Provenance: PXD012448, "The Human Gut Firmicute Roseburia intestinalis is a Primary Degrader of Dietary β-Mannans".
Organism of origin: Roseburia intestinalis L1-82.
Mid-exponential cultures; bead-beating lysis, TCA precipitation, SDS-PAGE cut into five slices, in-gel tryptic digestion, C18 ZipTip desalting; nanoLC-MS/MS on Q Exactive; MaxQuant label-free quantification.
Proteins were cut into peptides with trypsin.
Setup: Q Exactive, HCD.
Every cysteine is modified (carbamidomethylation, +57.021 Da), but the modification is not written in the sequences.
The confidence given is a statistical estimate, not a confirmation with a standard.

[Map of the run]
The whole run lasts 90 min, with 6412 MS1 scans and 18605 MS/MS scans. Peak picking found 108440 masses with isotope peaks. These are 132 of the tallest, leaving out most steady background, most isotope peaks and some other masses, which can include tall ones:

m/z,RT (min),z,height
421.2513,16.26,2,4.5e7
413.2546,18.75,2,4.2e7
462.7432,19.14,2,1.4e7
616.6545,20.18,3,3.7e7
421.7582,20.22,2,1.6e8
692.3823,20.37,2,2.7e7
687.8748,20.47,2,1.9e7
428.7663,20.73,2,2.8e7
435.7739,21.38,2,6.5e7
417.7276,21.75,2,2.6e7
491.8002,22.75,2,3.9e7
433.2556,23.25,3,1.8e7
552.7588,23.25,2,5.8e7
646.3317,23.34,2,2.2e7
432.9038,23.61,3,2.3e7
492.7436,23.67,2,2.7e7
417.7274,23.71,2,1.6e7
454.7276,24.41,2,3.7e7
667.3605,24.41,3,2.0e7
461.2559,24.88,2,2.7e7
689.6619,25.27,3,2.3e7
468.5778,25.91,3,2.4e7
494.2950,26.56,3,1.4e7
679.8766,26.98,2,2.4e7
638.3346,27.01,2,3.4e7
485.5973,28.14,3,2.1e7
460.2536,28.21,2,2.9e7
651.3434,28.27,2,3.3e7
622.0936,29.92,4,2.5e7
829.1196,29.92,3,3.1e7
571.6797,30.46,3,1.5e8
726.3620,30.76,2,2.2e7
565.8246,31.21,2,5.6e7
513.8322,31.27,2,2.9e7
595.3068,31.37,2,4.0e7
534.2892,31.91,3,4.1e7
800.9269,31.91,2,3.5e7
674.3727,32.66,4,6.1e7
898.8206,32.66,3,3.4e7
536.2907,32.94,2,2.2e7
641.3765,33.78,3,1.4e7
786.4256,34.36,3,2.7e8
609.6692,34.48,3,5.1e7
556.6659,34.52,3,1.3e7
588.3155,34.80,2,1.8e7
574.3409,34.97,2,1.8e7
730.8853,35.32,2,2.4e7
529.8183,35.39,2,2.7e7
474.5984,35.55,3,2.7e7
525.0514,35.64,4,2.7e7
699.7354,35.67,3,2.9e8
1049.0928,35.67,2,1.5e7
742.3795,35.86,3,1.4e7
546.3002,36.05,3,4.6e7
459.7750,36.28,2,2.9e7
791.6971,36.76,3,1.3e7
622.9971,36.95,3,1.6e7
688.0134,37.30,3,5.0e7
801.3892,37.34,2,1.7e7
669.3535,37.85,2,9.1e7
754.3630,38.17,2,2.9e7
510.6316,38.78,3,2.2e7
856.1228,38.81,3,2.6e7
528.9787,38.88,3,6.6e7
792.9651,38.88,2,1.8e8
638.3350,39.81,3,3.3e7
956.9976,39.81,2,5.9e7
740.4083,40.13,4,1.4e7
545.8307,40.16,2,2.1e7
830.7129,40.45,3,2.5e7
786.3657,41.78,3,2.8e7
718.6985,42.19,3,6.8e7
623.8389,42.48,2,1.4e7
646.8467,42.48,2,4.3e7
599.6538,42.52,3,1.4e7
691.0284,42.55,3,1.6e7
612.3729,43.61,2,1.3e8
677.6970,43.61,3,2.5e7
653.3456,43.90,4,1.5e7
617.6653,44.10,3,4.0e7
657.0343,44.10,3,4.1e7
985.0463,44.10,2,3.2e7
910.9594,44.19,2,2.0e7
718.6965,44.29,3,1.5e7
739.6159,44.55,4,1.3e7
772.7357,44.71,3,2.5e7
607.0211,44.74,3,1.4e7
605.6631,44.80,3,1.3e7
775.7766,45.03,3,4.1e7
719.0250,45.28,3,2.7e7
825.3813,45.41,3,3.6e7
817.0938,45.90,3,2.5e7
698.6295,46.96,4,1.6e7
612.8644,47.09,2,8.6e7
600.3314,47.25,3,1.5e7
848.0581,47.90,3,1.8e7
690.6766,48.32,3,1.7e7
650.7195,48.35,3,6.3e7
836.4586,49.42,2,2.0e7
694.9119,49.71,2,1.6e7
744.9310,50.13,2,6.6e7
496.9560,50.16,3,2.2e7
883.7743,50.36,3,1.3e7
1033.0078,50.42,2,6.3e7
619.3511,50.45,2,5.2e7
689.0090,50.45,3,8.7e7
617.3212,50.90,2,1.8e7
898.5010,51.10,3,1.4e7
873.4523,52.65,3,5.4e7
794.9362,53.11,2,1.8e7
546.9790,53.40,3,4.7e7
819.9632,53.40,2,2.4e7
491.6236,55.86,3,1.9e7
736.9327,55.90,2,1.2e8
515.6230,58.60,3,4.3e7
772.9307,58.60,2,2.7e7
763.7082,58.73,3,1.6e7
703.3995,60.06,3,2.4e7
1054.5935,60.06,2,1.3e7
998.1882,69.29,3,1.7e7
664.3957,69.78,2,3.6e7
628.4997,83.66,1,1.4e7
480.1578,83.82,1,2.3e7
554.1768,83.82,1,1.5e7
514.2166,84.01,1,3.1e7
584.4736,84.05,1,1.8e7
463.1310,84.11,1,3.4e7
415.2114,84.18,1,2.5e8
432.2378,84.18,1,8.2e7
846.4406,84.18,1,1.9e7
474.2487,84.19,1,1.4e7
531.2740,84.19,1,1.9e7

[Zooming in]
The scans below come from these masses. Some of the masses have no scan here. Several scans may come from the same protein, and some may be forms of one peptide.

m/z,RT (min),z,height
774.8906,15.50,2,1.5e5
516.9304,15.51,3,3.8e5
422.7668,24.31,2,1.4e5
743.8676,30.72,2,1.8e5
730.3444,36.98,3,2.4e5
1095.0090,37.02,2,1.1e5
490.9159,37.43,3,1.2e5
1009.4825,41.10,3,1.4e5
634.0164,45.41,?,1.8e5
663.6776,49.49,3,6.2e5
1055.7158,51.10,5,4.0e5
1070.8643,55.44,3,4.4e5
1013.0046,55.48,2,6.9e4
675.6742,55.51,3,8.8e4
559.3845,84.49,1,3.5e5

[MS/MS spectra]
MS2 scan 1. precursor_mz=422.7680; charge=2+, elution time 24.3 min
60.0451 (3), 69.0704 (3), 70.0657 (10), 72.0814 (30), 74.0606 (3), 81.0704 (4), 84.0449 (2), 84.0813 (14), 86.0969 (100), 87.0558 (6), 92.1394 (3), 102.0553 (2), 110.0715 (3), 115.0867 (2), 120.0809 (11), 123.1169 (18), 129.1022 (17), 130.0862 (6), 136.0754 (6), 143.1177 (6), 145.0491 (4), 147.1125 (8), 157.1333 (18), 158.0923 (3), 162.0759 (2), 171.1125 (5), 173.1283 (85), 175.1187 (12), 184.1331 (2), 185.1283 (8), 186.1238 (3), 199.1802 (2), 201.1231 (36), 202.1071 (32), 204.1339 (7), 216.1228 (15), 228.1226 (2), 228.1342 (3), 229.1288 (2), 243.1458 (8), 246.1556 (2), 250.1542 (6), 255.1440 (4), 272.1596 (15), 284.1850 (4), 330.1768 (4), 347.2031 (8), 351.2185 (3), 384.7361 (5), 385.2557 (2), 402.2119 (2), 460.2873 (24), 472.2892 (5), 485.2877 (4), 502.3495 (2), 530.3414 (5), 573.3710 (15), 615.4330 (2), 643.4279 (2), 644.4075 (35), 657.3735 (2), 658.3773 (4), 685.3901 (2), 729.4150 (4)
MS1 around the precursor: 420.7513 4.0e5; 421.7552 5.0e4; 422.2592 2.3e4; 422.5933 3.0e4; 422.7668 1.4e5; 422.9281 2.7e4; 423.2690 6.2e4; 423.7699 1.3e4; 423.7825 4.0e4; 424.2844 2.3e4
Best match: SLAIITAR (about even) or SIAIITAR (about even)
Mass alone cannot separate the I and L versions.
Assigned peaks, assuming the first: 86.0969 -> imm. L/I | 173.1283 -> a_2 | 201.1231 -> b_2 | 644.4075 -> y_6 | 460.2873 -> y_4 | 157.1333 -> LA-CO internal | 272.1596 -> b_3 | 573.3710 -> y_5 | 175.1187 -> y_1 | 185.1283 -> LA internal | 347.2031 -> y_3 | 330.1768 -> y_3-NH3 | 60.0451 -> a_1 | 74.0606 -> imm. T | 158.0923 -> y_1-NH3 | 229.1288 -> y_2-NH3 | 246.1556 -> y_2

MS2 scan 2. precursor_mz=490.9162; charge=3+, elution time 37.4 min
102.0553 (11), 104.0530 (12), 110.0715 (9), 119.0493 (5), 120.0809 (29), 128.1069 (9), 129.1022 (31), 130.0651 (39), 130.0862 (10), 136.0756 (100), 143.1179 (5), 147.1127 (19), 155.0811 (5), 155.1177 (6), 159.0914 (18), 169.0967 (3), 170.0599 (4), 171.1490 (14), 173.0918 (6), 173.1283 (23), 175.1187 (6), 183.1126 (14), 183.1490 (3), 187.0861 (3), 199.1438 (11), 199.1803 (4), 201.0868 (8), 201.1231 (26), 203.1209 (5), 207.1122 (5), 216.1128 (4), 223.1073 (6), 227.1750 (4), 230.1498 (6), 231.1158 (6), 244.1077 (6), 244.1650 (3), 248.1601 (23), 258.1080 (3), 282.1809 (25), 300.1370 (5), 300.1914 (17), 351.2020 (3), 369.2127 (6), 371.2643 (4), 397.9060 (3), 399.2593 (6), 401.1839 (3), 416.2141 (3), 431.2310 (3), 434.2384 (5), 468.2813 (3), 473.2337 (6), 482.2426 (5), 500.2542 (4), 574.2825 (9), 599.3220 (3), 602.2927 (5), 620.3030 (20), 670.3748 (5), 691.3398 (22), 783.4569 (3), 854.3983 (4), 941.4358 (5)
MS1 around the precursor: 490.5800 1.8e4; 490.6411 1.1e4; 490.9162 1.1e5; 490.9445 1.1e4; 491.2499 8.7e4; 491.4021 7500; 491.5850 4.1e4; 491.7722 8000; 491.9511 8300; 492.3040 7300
Best match: VTVVMSYAEGWTK (almost certain)
Assigned peaks: 136.0756 -> imm. Y | 129.1022 -> y_1-H2O | 201.1231 -> b_2 | 282.1809 -> b_3-H2O | 248.1601 -> y_2 | 173.1283 -> a_2 | 691.3398 -> y_6 | 620.3030 -> y_5 | 147.1127 -> y_1 | 159.0914 -> imm. W | 300.1914 -> b_3 | 183.1126 -> b_2-H2O | 171.1490 -> VV-CO internal | 104.0530 -> imm. M | 199.1438 -> VV internal | 102.0553 -> imm. E | 130.0862 -> y_1-NH3 | 201.0868 -> AE internal | 230.1498 -> y_2-H2O | 173.0918 -> AE-CO internal | 399.2593 -> b_4 | 231.1158 -> VM internal | 244.1077 -> GW internal | 941.4358 -> y_8 | 203.1209 -> VM-CO internal | 602.2927 -> y_5-H2O | 434.2384 -> y_3 | 854.3983 -> y_7 | 371.2643 -> a_4 | 216.1128 -> GW-CO internal | 599.3220 -> b_6-H2O | 431.2310 -> TVVM internal | 258.1080 -> AEG internal

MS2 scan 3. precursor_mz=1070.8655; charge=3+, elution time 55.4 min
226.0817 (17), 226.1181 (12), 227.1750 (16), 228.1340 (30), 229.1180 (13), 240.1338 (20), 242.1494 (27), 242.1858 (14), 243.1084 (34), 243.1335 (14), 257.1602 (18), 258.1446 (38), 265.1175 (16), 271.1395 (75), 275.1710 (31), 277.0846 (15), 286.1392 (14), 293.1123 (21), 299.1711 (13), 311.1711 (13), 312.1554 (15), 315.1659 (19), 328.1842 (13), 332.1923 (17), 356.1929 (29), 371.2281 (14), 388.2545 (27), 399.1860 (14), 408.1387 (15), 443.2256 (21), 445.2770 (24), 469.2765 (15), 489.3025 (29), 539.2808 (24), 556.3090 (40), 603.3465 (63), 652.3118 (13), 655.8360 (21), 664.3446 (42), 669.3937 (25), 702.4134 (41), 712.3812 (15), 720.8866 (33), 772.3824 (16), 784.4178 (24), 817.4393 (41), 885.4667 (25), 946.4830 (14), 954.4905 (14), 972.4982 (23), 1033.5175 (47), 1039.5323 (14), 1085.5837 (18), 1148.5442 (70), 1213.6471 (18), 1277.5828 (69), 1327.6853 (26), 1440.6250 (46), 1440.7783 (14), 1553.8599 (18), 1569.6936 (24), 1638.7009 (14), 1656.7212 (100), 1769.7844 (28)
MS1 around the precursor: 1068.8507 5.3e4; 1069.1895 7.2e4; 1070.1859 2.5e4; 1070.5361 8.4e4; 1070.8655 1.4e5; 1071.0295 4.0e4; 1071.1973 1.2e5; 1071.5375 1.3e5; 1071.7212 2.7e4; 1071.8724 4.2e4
Best match: IKENALDTSIQNLISEYEDSEDVNTLQK at M+1 (almost certain)
Assigned peaks: 1656.7212 -> y_14 | 1148.5442 -> y_10 | 1277.5828 -> y_11 | 603.3465 -> y_5 | 1033.5175 -> y_9 | 664.3446 -> b_12++ | 702.4134 -> y_6 | 817.4393 -> y_7 | 556.3090 -> b_5 | 258.1446 -> y_2-NH3 | 243.1084 -> QN internal | 720.8866 -> b_13++ | 275.1710 -> y_2 | 228.1340 -> NL internal | 489.3025 -> y_4 | 356.1929 -> IQN internal | 388.2545 -> y_3 | 242.1494 -> IQ internal | 1327.6853 -> b_12 | 885.4667 -> b_8 | 669.3937 -> b_6 | 784.4178 -> b_7 | 539.2808 -> b_5-NH3 | 1569.6936 -> y_13 | 972.4982 -> b_9 | 443.2256 -> KENA internal | 293.1123 -> EY internal | 655.8360 -> b_12-NH3++ | 315.1659 -> VNT internal | 1085.5837 -> b_10 | 257.1602 -> y_2-H2O | 1213.6471 -> b_11 | 1553.8599 -> b_14 | 227.1750 -> LI internal | 265.1175 -> EY-CO internal | 408.1387 -> YED internal | 712.3812 -> b_13-NH3++ | 469.2765 -> IQNL internal | 1638.7009 -> y_14-H2O | 954.4905 -> b_9-H2O | 946.4830 -> y_8 | 1440.7783 -> b_13 | 242.1858 -> b_2 | 371.2281 -> b_3 | 299.1711 -> NAL internal | 229.1180 -> LD internal

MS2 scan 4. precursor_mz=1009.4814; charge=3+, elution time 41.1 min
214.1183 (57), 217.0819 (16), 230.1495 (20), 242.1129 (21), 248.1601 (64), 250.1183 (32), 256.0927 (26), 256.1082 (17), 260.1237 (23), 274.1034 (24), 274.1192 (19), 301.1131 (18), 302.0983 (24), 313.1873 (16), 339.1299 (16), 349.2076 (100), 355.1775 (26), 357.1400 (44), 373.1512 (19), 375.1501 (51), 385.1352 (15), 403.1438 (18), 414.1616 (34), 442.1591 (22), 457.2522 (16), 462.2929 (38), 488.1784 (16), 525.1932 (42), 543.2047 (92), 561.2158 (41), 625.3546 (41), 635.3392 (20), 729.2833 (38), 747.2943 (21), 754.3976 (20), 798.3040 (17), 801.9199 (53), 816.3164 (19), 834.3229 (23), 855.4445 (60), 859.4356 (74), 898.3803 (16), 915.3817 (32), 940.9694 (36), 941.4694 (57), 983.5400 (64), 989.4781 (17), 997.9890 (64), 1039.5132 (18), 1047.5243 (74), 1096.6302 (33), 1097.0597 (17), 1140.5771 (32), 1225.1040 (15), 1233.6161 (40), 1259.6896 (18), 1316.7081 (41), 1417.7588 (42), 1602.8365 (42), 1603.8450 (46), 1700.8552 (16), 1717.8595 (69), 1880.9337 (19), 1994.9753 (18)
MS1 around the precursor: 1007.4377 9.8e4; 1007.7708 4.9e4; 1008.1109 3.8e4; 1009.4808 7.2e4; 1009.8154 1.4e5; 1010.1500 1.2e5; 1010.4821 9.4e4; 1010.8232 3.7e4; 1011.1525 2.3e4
Best match: TGTDGEWSVVNYN[Deamidated]GQTGYIKTEYLTTK (almost certain)
Assigned peaks: 349.2076 -> y_3 | 543.2047 -> b_6-H2O | 859.4356 -> y_15++ | 1047.5243 -> y_18++ | 1717.8595 -> y_15 | 983.5400 -> y_8 | 997.9890 -> y_17++ | 248.1601 -> y_2 | 855.4445 -> y_7 | 941.4694 -> y_16++ 13C | 214.1183 -> VN internal | 801.9199 -> y_14++ | 375.1501 -> b_4 | 1603.8450 -> y_14 13C | 357.1400 -> b_4-H2O | 1602.8365 -> y_14 | 1417.7588 -> y_12 | 1316.7081 -> y_11 | 561.2158 -> b_6 | 625.3546 -> y_5 | 1233.6161 -> y_21++ | 462.2929 -> y_4 | 729.2833 -> b_7-H2O | 940.9694 -> y_16++ | 414.1616 -> b_5-H2O | 1096.6302 -> y_9 | 915.3817 -> b_9-H2O | 1140.5771 -> y_20++ | 256.0927 -> GTD-H2O internal | 302.0983 -> DGE internal | 274.1034 -> GTD internal | 834.3229 -> b_8 | 260.1237 -> b_3 | 242.1129 -> b_3-H2O | 747.2943 -> b_7 | 754.3976 -> y_6 | 230.1495 -> y_2-H2O | 816.3164 -> b_8-H2O | 1880.9337 -> y_16 | 373.1512 -> GEW internal | 274.1192 -> WS internal | 1994.9753 -> y_17 | 1259.6896 -> y_10 | 301.1131 -> N[Deamidated]GQ internal | 403.1438 -> TDGE internal | 989.4781 -> y_17-NH3++ | 1097.0597 -> y_19++ | 256.1082 -> WS-H2O internal | 217.0819 -> TD internal | 313.1873 -> VVN internal | 488.1784 -> DGEW internal | 1225.1040 -> y_21-NH3++

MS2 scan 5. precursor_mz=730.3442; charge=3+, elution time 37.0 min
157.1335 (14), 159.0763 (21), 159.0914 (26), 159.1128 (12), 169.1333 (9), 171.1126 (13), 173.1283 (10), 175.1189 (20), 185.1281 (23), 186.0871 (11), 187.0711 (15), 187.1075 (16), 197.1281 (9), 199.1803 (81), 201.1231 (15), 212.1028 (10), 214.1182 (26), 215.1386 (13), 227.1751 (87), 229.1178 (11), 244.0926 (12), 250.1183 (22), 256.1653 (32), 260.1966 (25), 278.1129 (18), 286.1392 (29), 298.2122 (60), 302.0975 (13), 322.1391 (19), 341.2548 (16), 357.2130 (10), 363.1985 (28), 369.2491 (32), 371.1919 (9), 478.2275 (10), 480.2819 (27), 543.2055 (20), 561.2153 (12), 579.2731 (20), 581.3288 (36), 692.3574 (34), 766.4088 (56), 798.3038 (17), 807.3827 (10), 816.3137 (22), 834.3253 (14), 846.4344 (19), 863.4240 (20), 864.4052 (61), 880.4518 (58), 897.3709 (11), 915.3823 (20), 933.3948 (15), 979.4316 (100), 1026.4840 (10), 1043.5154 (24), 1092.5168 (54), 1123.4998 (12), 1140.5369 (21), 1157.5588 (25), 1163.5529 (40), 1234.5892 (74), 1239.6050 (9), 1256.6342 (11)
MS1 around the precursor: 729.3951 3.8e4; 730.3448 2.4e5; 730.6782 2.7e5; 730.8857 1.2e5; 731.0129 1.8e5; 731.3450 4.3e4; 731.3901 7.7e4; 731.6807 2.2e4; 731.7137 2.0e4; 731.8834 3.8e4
Against scan 4, the neutral mass is about 837.41 Da lighter. The peaks in common include that scan's b_6 and b_8. Shifted by that mass: that scan's y_15 to 880.4518 (y_8 here), y_16 to 1043.5154 (y_9 here), y_17 to 1157.5588 (y_10 here).
Best match: TGTDGEWSVVNYNGQTGYIK (almost certain)
Assigned peaks: 880.4518 -> y_8 | 766.4088 -> y_7 | 581.3288 -> y_5 | 692.3574 -> y_6-NH3 | 480.2819 -> y_4 | 159.0914 -> imm. W | 260.1966 -> y_2 | 1157.5588 -> y_10 | 1043.5154 -> y_9 | 816.3137 -> b_8-H2O | 159.0763 -> b_2 | 1140.5369 -> y_10-NH3 | 915.3823 -> b_9-H2O | 543.2055 -> b_6-H2O | 863.4240 -> y_8-NH3 | 322.1391 -> TGY internal | 933.3948 -> b_9 | 834.3253 -> b_8 | 302.0975 -> DGE internal | 561.2153 -> b_6 | 1256.6342 -> y_11 | 1026.4840 -> y_9-NH3 | 1239.6050 -> y_11-NH3
Likely interfering peptide: ILAALDGDITDSTR (2+), giving 175.1189 -> y_1 | 227.1751 -> b_2 | 298.2122 -> b_3 | 363.1985 -> y_3 | 369.2491 -> b_4 | 478.2275 -> y_4 | 579.2731 -> y_5 | 807.3827 -> y_7 | 864.4052 -> y_8 | 979.4316 -> y_9 | 1092.5168 -> y_10 | 1163.5529 -> y_11 | 1234.5892 -> y_12

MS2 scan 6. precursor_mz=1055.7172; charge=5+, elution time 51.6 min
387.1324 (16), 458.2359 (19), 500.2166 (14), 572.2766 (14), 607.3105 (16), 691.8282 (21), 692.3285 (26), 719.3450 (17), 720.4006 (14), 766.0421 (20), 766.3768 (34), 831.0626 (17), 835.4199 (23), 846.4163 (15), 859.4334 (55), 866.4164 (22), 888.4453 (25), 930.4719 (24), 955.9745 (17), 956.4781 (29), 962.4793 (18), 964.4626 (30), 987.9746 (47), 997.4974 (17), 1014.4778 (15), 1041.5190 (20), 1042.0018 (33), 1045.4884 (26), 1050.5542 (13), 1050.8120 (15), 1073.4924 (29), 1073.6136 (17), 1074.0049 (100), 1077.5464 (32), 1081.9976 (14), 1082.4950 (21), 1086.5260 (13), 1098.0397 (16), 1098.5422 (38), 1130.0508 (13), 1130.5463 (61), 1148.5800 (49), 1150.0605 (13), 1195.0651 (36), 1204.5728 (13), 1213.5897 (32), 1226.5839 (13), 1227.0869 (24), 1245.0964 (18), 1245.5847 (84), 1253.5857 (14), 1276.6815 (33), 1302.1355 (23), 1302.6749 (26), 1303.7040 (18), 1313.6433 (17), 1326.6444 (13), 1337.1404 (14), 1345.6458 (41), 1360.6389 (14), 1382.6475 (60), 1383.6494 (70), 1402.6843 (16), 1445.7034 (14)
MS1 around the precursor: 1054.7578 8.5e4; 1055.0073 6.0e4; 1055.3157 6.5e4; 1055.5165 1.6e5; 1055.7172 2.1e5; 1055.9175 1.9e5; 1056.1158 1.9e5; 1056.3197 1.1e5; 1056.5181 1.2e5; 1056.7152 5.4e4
Best match: unidentified

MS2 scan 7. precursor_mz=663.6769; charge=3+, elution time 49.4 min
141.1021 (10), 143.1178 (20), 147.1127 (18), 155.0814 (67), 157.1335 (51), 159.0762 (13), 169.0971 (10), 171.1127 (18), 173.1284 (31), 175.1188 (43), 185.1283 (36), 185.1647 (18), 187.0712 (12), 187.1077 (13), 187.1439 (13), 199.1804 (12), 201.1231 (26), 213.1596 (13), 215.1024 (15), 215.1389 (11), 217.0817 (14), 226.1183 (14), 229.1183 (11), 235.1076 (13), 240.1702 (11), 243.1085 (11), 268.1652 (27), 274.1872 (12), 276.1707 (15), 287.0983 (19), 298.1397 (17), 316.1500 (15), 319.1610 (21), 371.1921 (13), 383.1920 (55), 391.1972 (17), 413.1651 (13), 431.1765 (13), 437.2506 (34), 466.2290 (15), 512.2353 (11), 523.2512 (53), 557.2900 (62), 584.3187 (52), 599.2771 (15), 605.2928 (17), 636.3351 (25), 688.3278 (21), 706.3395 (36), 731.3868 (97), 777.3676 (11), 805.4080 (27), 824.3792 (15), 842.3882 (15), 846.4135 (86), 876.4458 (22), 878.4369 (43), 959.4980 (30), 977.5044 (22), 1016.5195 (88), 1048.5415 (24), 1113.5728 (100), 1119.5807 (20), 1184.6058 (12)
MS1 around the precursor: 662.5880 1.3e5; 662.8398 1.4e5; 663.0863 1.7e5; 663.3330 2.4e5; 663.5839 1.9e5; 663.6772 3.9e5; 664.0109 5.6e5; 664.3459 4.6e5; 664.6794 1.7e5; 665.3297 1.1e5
Best match: FKDVDTVAPGLDFFYVR (almost certain)
Assigned peaks: 1113.5728 -> y_9 | 731.3868 -> y_5 | 1016.5195 -> y_8 | 846.4135 -> y_6 | 155.0814 -> PG internal | 557.2900 -> y_9++ | 383.1920 -> PGLD internal | 523.2512 -> LDFF internal | 584.3187 -> y_4 | 175.1188 -> y_1 | 706.3395 -> b_6 | 437.2506 -> y_3 | 173.1284 -> TV-CO internal | 959.4980 -> y_7 | 805.4080 -> b_7 | 268.1652 -> VAP internal | 201.1231 -> TV internal | 876.4458 -> b_8 | 688.3278 -> b_6-H2O | 143.1178 -> VA-CO internal | 171.1127 -> VA internal | 391.1972 -> b_3 | 298.1397 -> VDT-H2O internal | 605.2928 -> b_5 | 276.1707 -> b_2 | 316.1500 -> VDT internal | 215.1024 -> DV internal | 226.1183 -> APG internal | 217.0817 -> DT internal | 187.1077 -> DV-CO internal | 431.1765 -> DVDT internal | 1184.6058 -> y_10 | 274.1872 -> y_2 | 229.1183 -> LD internal | 169.0971 -> AP internal | 141.1021 -> AP-CO internal

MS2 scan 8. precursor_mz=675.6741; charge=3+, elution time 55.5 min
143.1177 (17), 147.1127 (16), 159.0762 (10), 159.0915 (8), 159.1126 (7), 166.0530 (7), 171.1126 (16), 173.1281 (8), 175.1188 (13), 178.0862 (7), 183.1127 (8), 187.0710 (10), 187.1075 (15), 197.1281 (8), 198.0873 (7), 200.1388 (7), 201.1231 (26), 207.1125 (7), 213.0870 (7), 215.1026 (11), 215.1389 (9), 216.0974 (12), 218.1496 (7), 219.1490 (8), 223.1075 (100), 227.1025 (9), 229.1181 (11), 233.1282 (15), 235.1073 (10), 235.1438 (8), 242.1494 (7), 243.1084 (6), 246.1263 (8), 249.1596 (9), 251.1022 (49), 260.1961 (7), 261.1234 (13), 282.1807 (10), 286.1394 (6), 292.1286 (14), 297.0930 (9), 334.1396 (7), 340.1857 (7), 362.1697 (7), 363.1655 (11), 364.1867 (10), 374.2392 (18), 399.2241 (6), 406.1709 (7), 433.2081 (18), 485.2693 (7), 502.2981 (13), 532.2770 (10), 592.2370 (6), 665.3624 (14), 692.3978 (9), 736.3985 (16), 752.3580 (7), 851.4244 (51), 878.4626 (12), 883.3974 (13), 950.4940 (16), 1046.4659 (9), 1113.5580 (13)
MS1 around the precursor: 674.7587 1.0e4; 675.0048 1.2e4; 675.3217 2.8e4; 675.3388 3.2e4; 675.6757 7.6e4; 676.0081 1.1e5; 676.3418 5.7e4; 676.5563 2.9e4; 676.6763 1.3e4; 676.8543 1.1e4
Best match: SYISVFSQYVDAYQNIK (almost certain)
Assigned peaks: 223.1075 -> a_2 | 851.4244 -> y_7 | 251.1022 -> b_2 | 201.1231 -> IS internal | 374.2392 -> y_3 | 433.2081 -> b_4-H2O | 147.1127 -> y_1 | 736.3985 -> y_6 | 950.4940 -> y_8 | 187.1075 -> SV internal | 665.3624 -> y_5 | 292.1286 -> QY internal | 1113.5580 -> y_9 | 502.2981 -> y_4 | 216.0974 -> SQ internal | 363.1655 -> FSQ internal | 215.1026 -> VD internal | 364.1867 -> b_3 | 187.0710 -> DA internal | 235.1073 -> FS internal | 532.2770 -> b_5-H2O | 159.0762 -> DA-CO internal | 183.1127 -> IS-H2O internal | 173.1281 -> IS-CO internal | 485.2693 -> y_4-NH3 | 207.1125 -> FS-CO internal | 260.1961 -> y_2 | 406.1709 -> YQN internal | 159.1126 -> SV-CO internal | 198.0873 -> SQ-H2O internal | 286.1394 -> VDA internal | 243.1084 -> QN internal

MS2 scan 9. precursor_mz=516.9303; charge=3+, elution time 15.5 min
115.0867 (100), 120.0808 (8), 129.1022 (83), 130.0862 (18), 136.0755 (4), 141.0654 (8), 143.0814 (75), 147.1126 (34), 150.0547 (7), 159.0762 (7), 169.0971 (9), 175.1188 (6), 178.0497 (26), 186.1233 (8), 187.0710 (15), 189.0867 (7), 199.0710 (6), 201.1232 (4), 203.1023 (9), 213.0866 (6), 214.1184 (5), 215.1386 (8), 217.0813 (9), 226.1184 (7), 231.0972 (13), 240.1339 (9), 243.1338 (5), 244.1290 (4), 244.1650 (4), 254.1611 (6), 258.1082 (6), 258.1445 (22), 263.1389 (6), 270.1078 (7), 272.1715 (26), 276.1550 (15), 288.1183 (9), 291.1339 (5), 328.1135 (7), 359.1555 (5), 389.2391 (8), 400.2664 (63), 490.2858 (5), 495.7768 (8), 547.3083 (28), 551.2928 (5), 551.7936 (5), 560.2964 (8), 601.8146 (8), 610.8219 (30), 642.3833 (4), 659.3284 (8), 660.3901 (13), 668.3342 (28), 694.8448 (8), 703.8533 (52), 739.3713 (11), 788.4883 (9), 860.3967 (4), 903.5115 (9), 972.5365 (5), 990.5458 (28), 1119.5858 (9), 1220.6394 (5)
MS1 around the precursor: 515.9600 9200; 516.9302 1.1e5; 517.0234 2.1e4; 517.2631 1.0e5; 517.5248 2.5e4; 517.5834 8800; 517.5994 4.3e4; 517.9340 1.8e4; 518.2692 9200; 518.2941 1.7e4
Best match: AAADTESDKIGTLEK (almost certain)
Assigned peaks: 115.0867 -> a_2 | 129.1022 -> y_1-H2O | 143.0814 -> b_2 | 703.8533 -> y_13++ | 147.1126 -> y_1 | 610.8219 -> y_11++ | 668.3342 -> y_12++ | 547.3083 -> y_5 | 990.5458 -> y_9 | 258.1445 -> y_2-H2O | 130.0862 -> y_1-NH3 | 187.0710 -> AD internal | 276.1550 -> y_2 | 660.3901 -> y_6 | 231.0972 -> TE internal | 739.3713 -> y_14++ | 1119.5858 -> y_10 | 203.1023 -> TE-CO internal | 217.0813 -> DT internal | 288.1183 -> ADT internal | 903.5115 -> y_8 | 788.4883 -> y_7 | 141.0654 -> GT-H2O internal | 659.3284 -> y_12-H2O++ | 601.8146 -> y_11-H2O++ | 560.2964 -> y_10++ | 495.7768 -> y_9++ | 186.1233 -> a_3 | 215.1386 -> TL internal | 694.8448 -> y_13-H2O++ | 389.2391 -> y_3 | 189.0867 -> DT-CO internal | 159.0762 -> GT internal | 270.1078 -> ADT-H2O internal | 258.1082 -> AAD internal | 199.0710 -> DT-H2O internal | 213.0866 -> TE-H2O internal | 490.2858 -> y_4 | 972.5365 -> y_9-H2O | 551.7936 -> y_10-H2O++ 13C | 214.1184 -> b_3 | 243.1338 -> LE internal | 1220.6394 -> y_11 | 551.2928 -> y_10-H2O++ | 359.1555 -> AADT internal | 244.1290 -> DK internal | 642.3833 -> y_6-H2O

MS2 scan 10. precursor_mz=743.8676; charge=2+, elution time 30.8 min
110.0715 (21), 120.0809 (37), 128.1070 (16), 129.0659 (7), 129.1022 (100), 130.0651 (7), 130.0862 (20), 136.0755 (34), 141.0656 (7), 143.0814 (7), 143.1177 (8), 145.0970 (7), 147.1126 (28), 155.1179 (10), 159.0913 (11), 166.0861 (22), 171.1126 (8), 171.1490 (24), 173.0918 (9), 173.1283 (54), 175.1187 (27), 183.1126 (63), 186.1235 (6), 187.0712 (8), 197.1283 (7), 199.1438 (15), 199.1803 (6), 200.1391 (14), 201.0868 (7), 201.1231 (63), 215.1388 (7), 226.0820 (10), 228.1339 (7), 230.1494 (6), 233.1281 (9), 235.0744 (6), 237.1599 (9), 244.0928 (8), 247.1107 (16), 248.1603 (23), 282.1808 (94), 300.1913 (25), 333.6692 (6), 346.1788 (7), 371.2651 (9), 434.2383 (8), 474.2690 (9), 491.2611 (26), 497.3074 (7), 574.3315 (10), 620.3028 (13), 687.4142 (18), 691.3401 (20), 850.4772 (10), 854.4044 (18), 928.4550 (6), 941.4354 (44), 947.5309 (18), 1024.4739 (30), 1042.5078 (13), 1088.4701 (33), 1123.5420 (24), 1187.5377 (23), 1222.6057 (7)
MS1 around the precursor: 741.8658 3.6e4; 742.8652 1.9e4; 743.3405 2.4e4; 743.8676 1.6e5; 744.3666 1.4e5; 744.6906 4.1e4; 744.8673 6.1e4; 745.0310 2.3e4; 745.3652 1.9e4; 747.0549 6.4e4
Relative to scan 2, the neutral mass is about 15.99 Da heavier. Shared peaks include scan 2's b_3, y_1, y_2, y_3, y_5, y_6, y_7 and y_8.
Best match: VTVVM[Oxidation]SYAEGWTK (almost certain)
Assigned peaks: 129.1022 -> y_1-H2O | 282.1808 -> b_3-H2O | 183.1126 -> b_2-H2O | 201.1231 -> b_2 | 173.1283 -> a_2 | 941.4354 -> y_8 | 136.0755 -> imm. Y | 1088.4701 -> y_9 | 1024.4739 -> y_9-CH4SO | 147.1126 -> y_1 | 491.2611 -> y_4 | 300.1913 -> b_3 | 1123.5420 -> y_10-CH4SO | 171.1490 -> VV-CO internal | 248.1603 -> y_2 | 1187.5377 -> y_10 | 130.0862 -> y_1-NH3 | 691.3401 -> y_6 | 854.4044 -> y_7 | 247.1107 -> VM[Oxidation] internal | 199.1438 -> VV internal | 620.3028 -> y_5 | 159.0913 -> imm. W | 173.0918 -> AE-CO internal | 434.2383 -> y_3 | 346.1788 -> VVM[Oxidation] internal | 1222.6057 -> y_11-CH4SO | 201.0868 -> AE internal | 230.1494 -> y_2-H2O | 235.0744 -> M[Oxidation]S internal
Likely interfering peptide: ADEGKFYETENPYLQTAVR (3+), giving 175.1187 -> y_1 | 187.0712 -> b_2 | 574.3315 -> y_5 | 687.4142 -> y_6 | 850.4772 -> y_7 | 947.5309 -> y_8

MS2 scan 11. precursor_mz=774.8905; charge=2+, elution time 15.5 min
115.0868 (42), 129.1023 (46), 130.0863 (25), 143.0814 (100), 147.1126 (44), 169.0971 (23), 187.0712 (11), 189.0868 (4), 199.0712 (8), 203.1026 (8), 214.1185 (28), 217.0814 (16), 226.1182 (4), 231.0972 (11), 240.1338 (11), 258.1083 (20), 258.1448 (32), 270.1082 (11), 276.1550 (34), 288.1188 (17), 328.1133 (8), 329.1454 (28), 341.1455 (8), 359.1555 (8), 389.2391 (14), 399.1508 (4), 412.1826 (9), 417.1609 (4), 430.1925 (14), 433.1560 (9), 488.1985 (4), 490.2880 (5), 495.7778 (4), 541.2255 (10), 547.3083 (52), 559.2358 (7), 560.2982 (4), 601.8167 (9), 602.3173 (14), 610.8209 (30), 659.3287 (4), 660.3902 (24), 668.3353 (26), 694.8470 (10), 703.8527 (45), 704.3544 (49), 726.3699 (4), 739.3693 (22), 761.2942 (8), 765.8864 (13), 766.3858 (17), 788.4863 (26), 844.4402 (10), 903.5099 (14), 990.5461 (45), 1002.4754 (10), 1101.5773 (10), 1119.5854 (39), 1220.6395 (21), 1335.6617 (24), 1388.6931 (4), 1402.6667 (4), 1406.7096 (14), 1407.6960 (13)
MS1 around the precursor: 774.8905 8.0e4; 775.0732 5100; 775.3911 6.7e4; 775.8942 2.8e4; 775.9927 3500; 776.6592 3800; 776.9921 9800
Same neutral mass as scan 9, at another charge and at about the same time. Shared peaks include scan 9's y_9++, y_10, y_10++, y_11, y_11++, y_12++, y_13++ and y_14++.
Best match: AAADTESDKIGTLEK (almost certain)
Assigned peaks: 143.0814 -> b_2 | 547.3083 -> y_5 | 704.3544 -> y_13++ 13C | 129.1023 -> y_1-H2O | 703.8527 -> y_13++ | 990.5461 -> y_9 | 147.1126 -> y_1 | 115.0868 -> a_2 | 1119.5854 -> y_10 | 276.1550 -> y_2 | 258.1448 -> y_2-H2O | 610.8209 -> y_11++ | 214.1185 -> b_3 | 329.1454 -> b_4 | 788.4863 -> y_7 | 668.3353 -> y_12++ | 130.0863 -> y_1-NH3 | 660.3902 -> y_6 | 1335.6617 -> y_12 | 739.3693 -> y_14++ | 1220.6395 -> y_11 | 258.1083 -> AAD internal | 766.3858 -> parent-H2O++ 13C | 288.1188 -> ADT internal | 217.0814 -> DT internal | 903.5099 -> y_8 | 389.2391 -> y_3 | 430.1925 -> b_5 | 1406.7096 -> y_13 | 765.8864 -> parent-H2O++ | 270.1082 -> ADT-H2O internal | 187.0712 -> AD internal | 231.0972 -> TE internal | 541.2255 -> b_6-H2O | 1101.5773 -> y_10-H2O | 1002.4754 -> b_10 | 694.8470 -> y_13-H2O++ | 412.1826 -> b_5-H2O | 433.1560 -> DTES internal | 601.8167 -> y_11-H2O++ | 761.2942 -> b_8 | 359.1555 -> AADT internal | 203.1026 -> TE-CO internal | 199.0712 -> DT-H2O internal | 559.2358 -> b_6 | 490.2880 -> y_4 | 417.1609 -> ADTE internal | 659.3287 -> y_12-H2O++ | 560.2982 -> y_10++ | 189.0868 -> DT-CO internal | 1402.6667 -> b_14 | 495.7778 -> y_9++ | 1388.6931 -> y_13-H2O

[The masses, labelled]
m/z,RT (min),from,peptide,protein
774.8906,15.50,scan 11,AAADTESDKIGTLEK,SH3 domain protein (C7GCC0)
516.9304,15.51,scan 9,AAADTESDKIGTLEK,SH3 domain protein (C7GCC0)
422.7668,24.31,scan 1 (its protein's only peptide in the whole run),SLAIITAR (I or L uncertain),pseF (rests on one peptide)
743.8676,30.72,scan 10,VTVVM[Oxidation]SYAEGWTK,SH3 domain protein (C7GCC0)
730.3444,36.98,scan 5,TGTDGEWSVVNYNGQTGYIK,SH3 domain protein (C7GCC0)
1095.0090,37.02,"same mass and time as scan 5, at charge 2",TGTDGEWSVVNYNGQTGYIK,SH3 domain protein (C7GCC0)
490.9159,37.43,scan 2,VTVVMSYAEGWTK,SH3 domain protein (C7GCC0)
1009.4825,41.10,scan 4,TGTDGEWSVVNYN[Deamidated]GQTGYIKTEYLTTK,SH3 domain protein (C7GCC0)
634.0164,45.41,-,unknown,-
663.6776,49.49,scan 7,FKDVDTVAPGLDFFYVR,SH3 domain protein (C7GCC0)
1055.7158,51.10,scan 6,unknown,-
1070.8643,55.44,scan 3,IKENALDTSIQNLISEYEDSEDVNTLQK at M+1,SH3 domain protein (C7GCC0)
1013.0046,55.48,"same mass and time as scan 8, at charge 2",SYISVFSQYVDAYQNIK,SH3 domain protein (C7GCC0)
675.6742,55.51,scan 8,SYISVFSQYVDAYQNIK,SH3 domain protein (C7GCC0)
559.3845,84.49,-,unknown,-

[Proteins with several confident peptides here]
- Scans 2, 3, 4, 5, 7, 8, 9, 10 and 11: 7 peptides of SH3 domain protein (RIL182_01722, C7GCC0). These scans cover residues 127-143, 165-181, 201-228, 319-333, 340-366 and 421-433 of its 449 residues.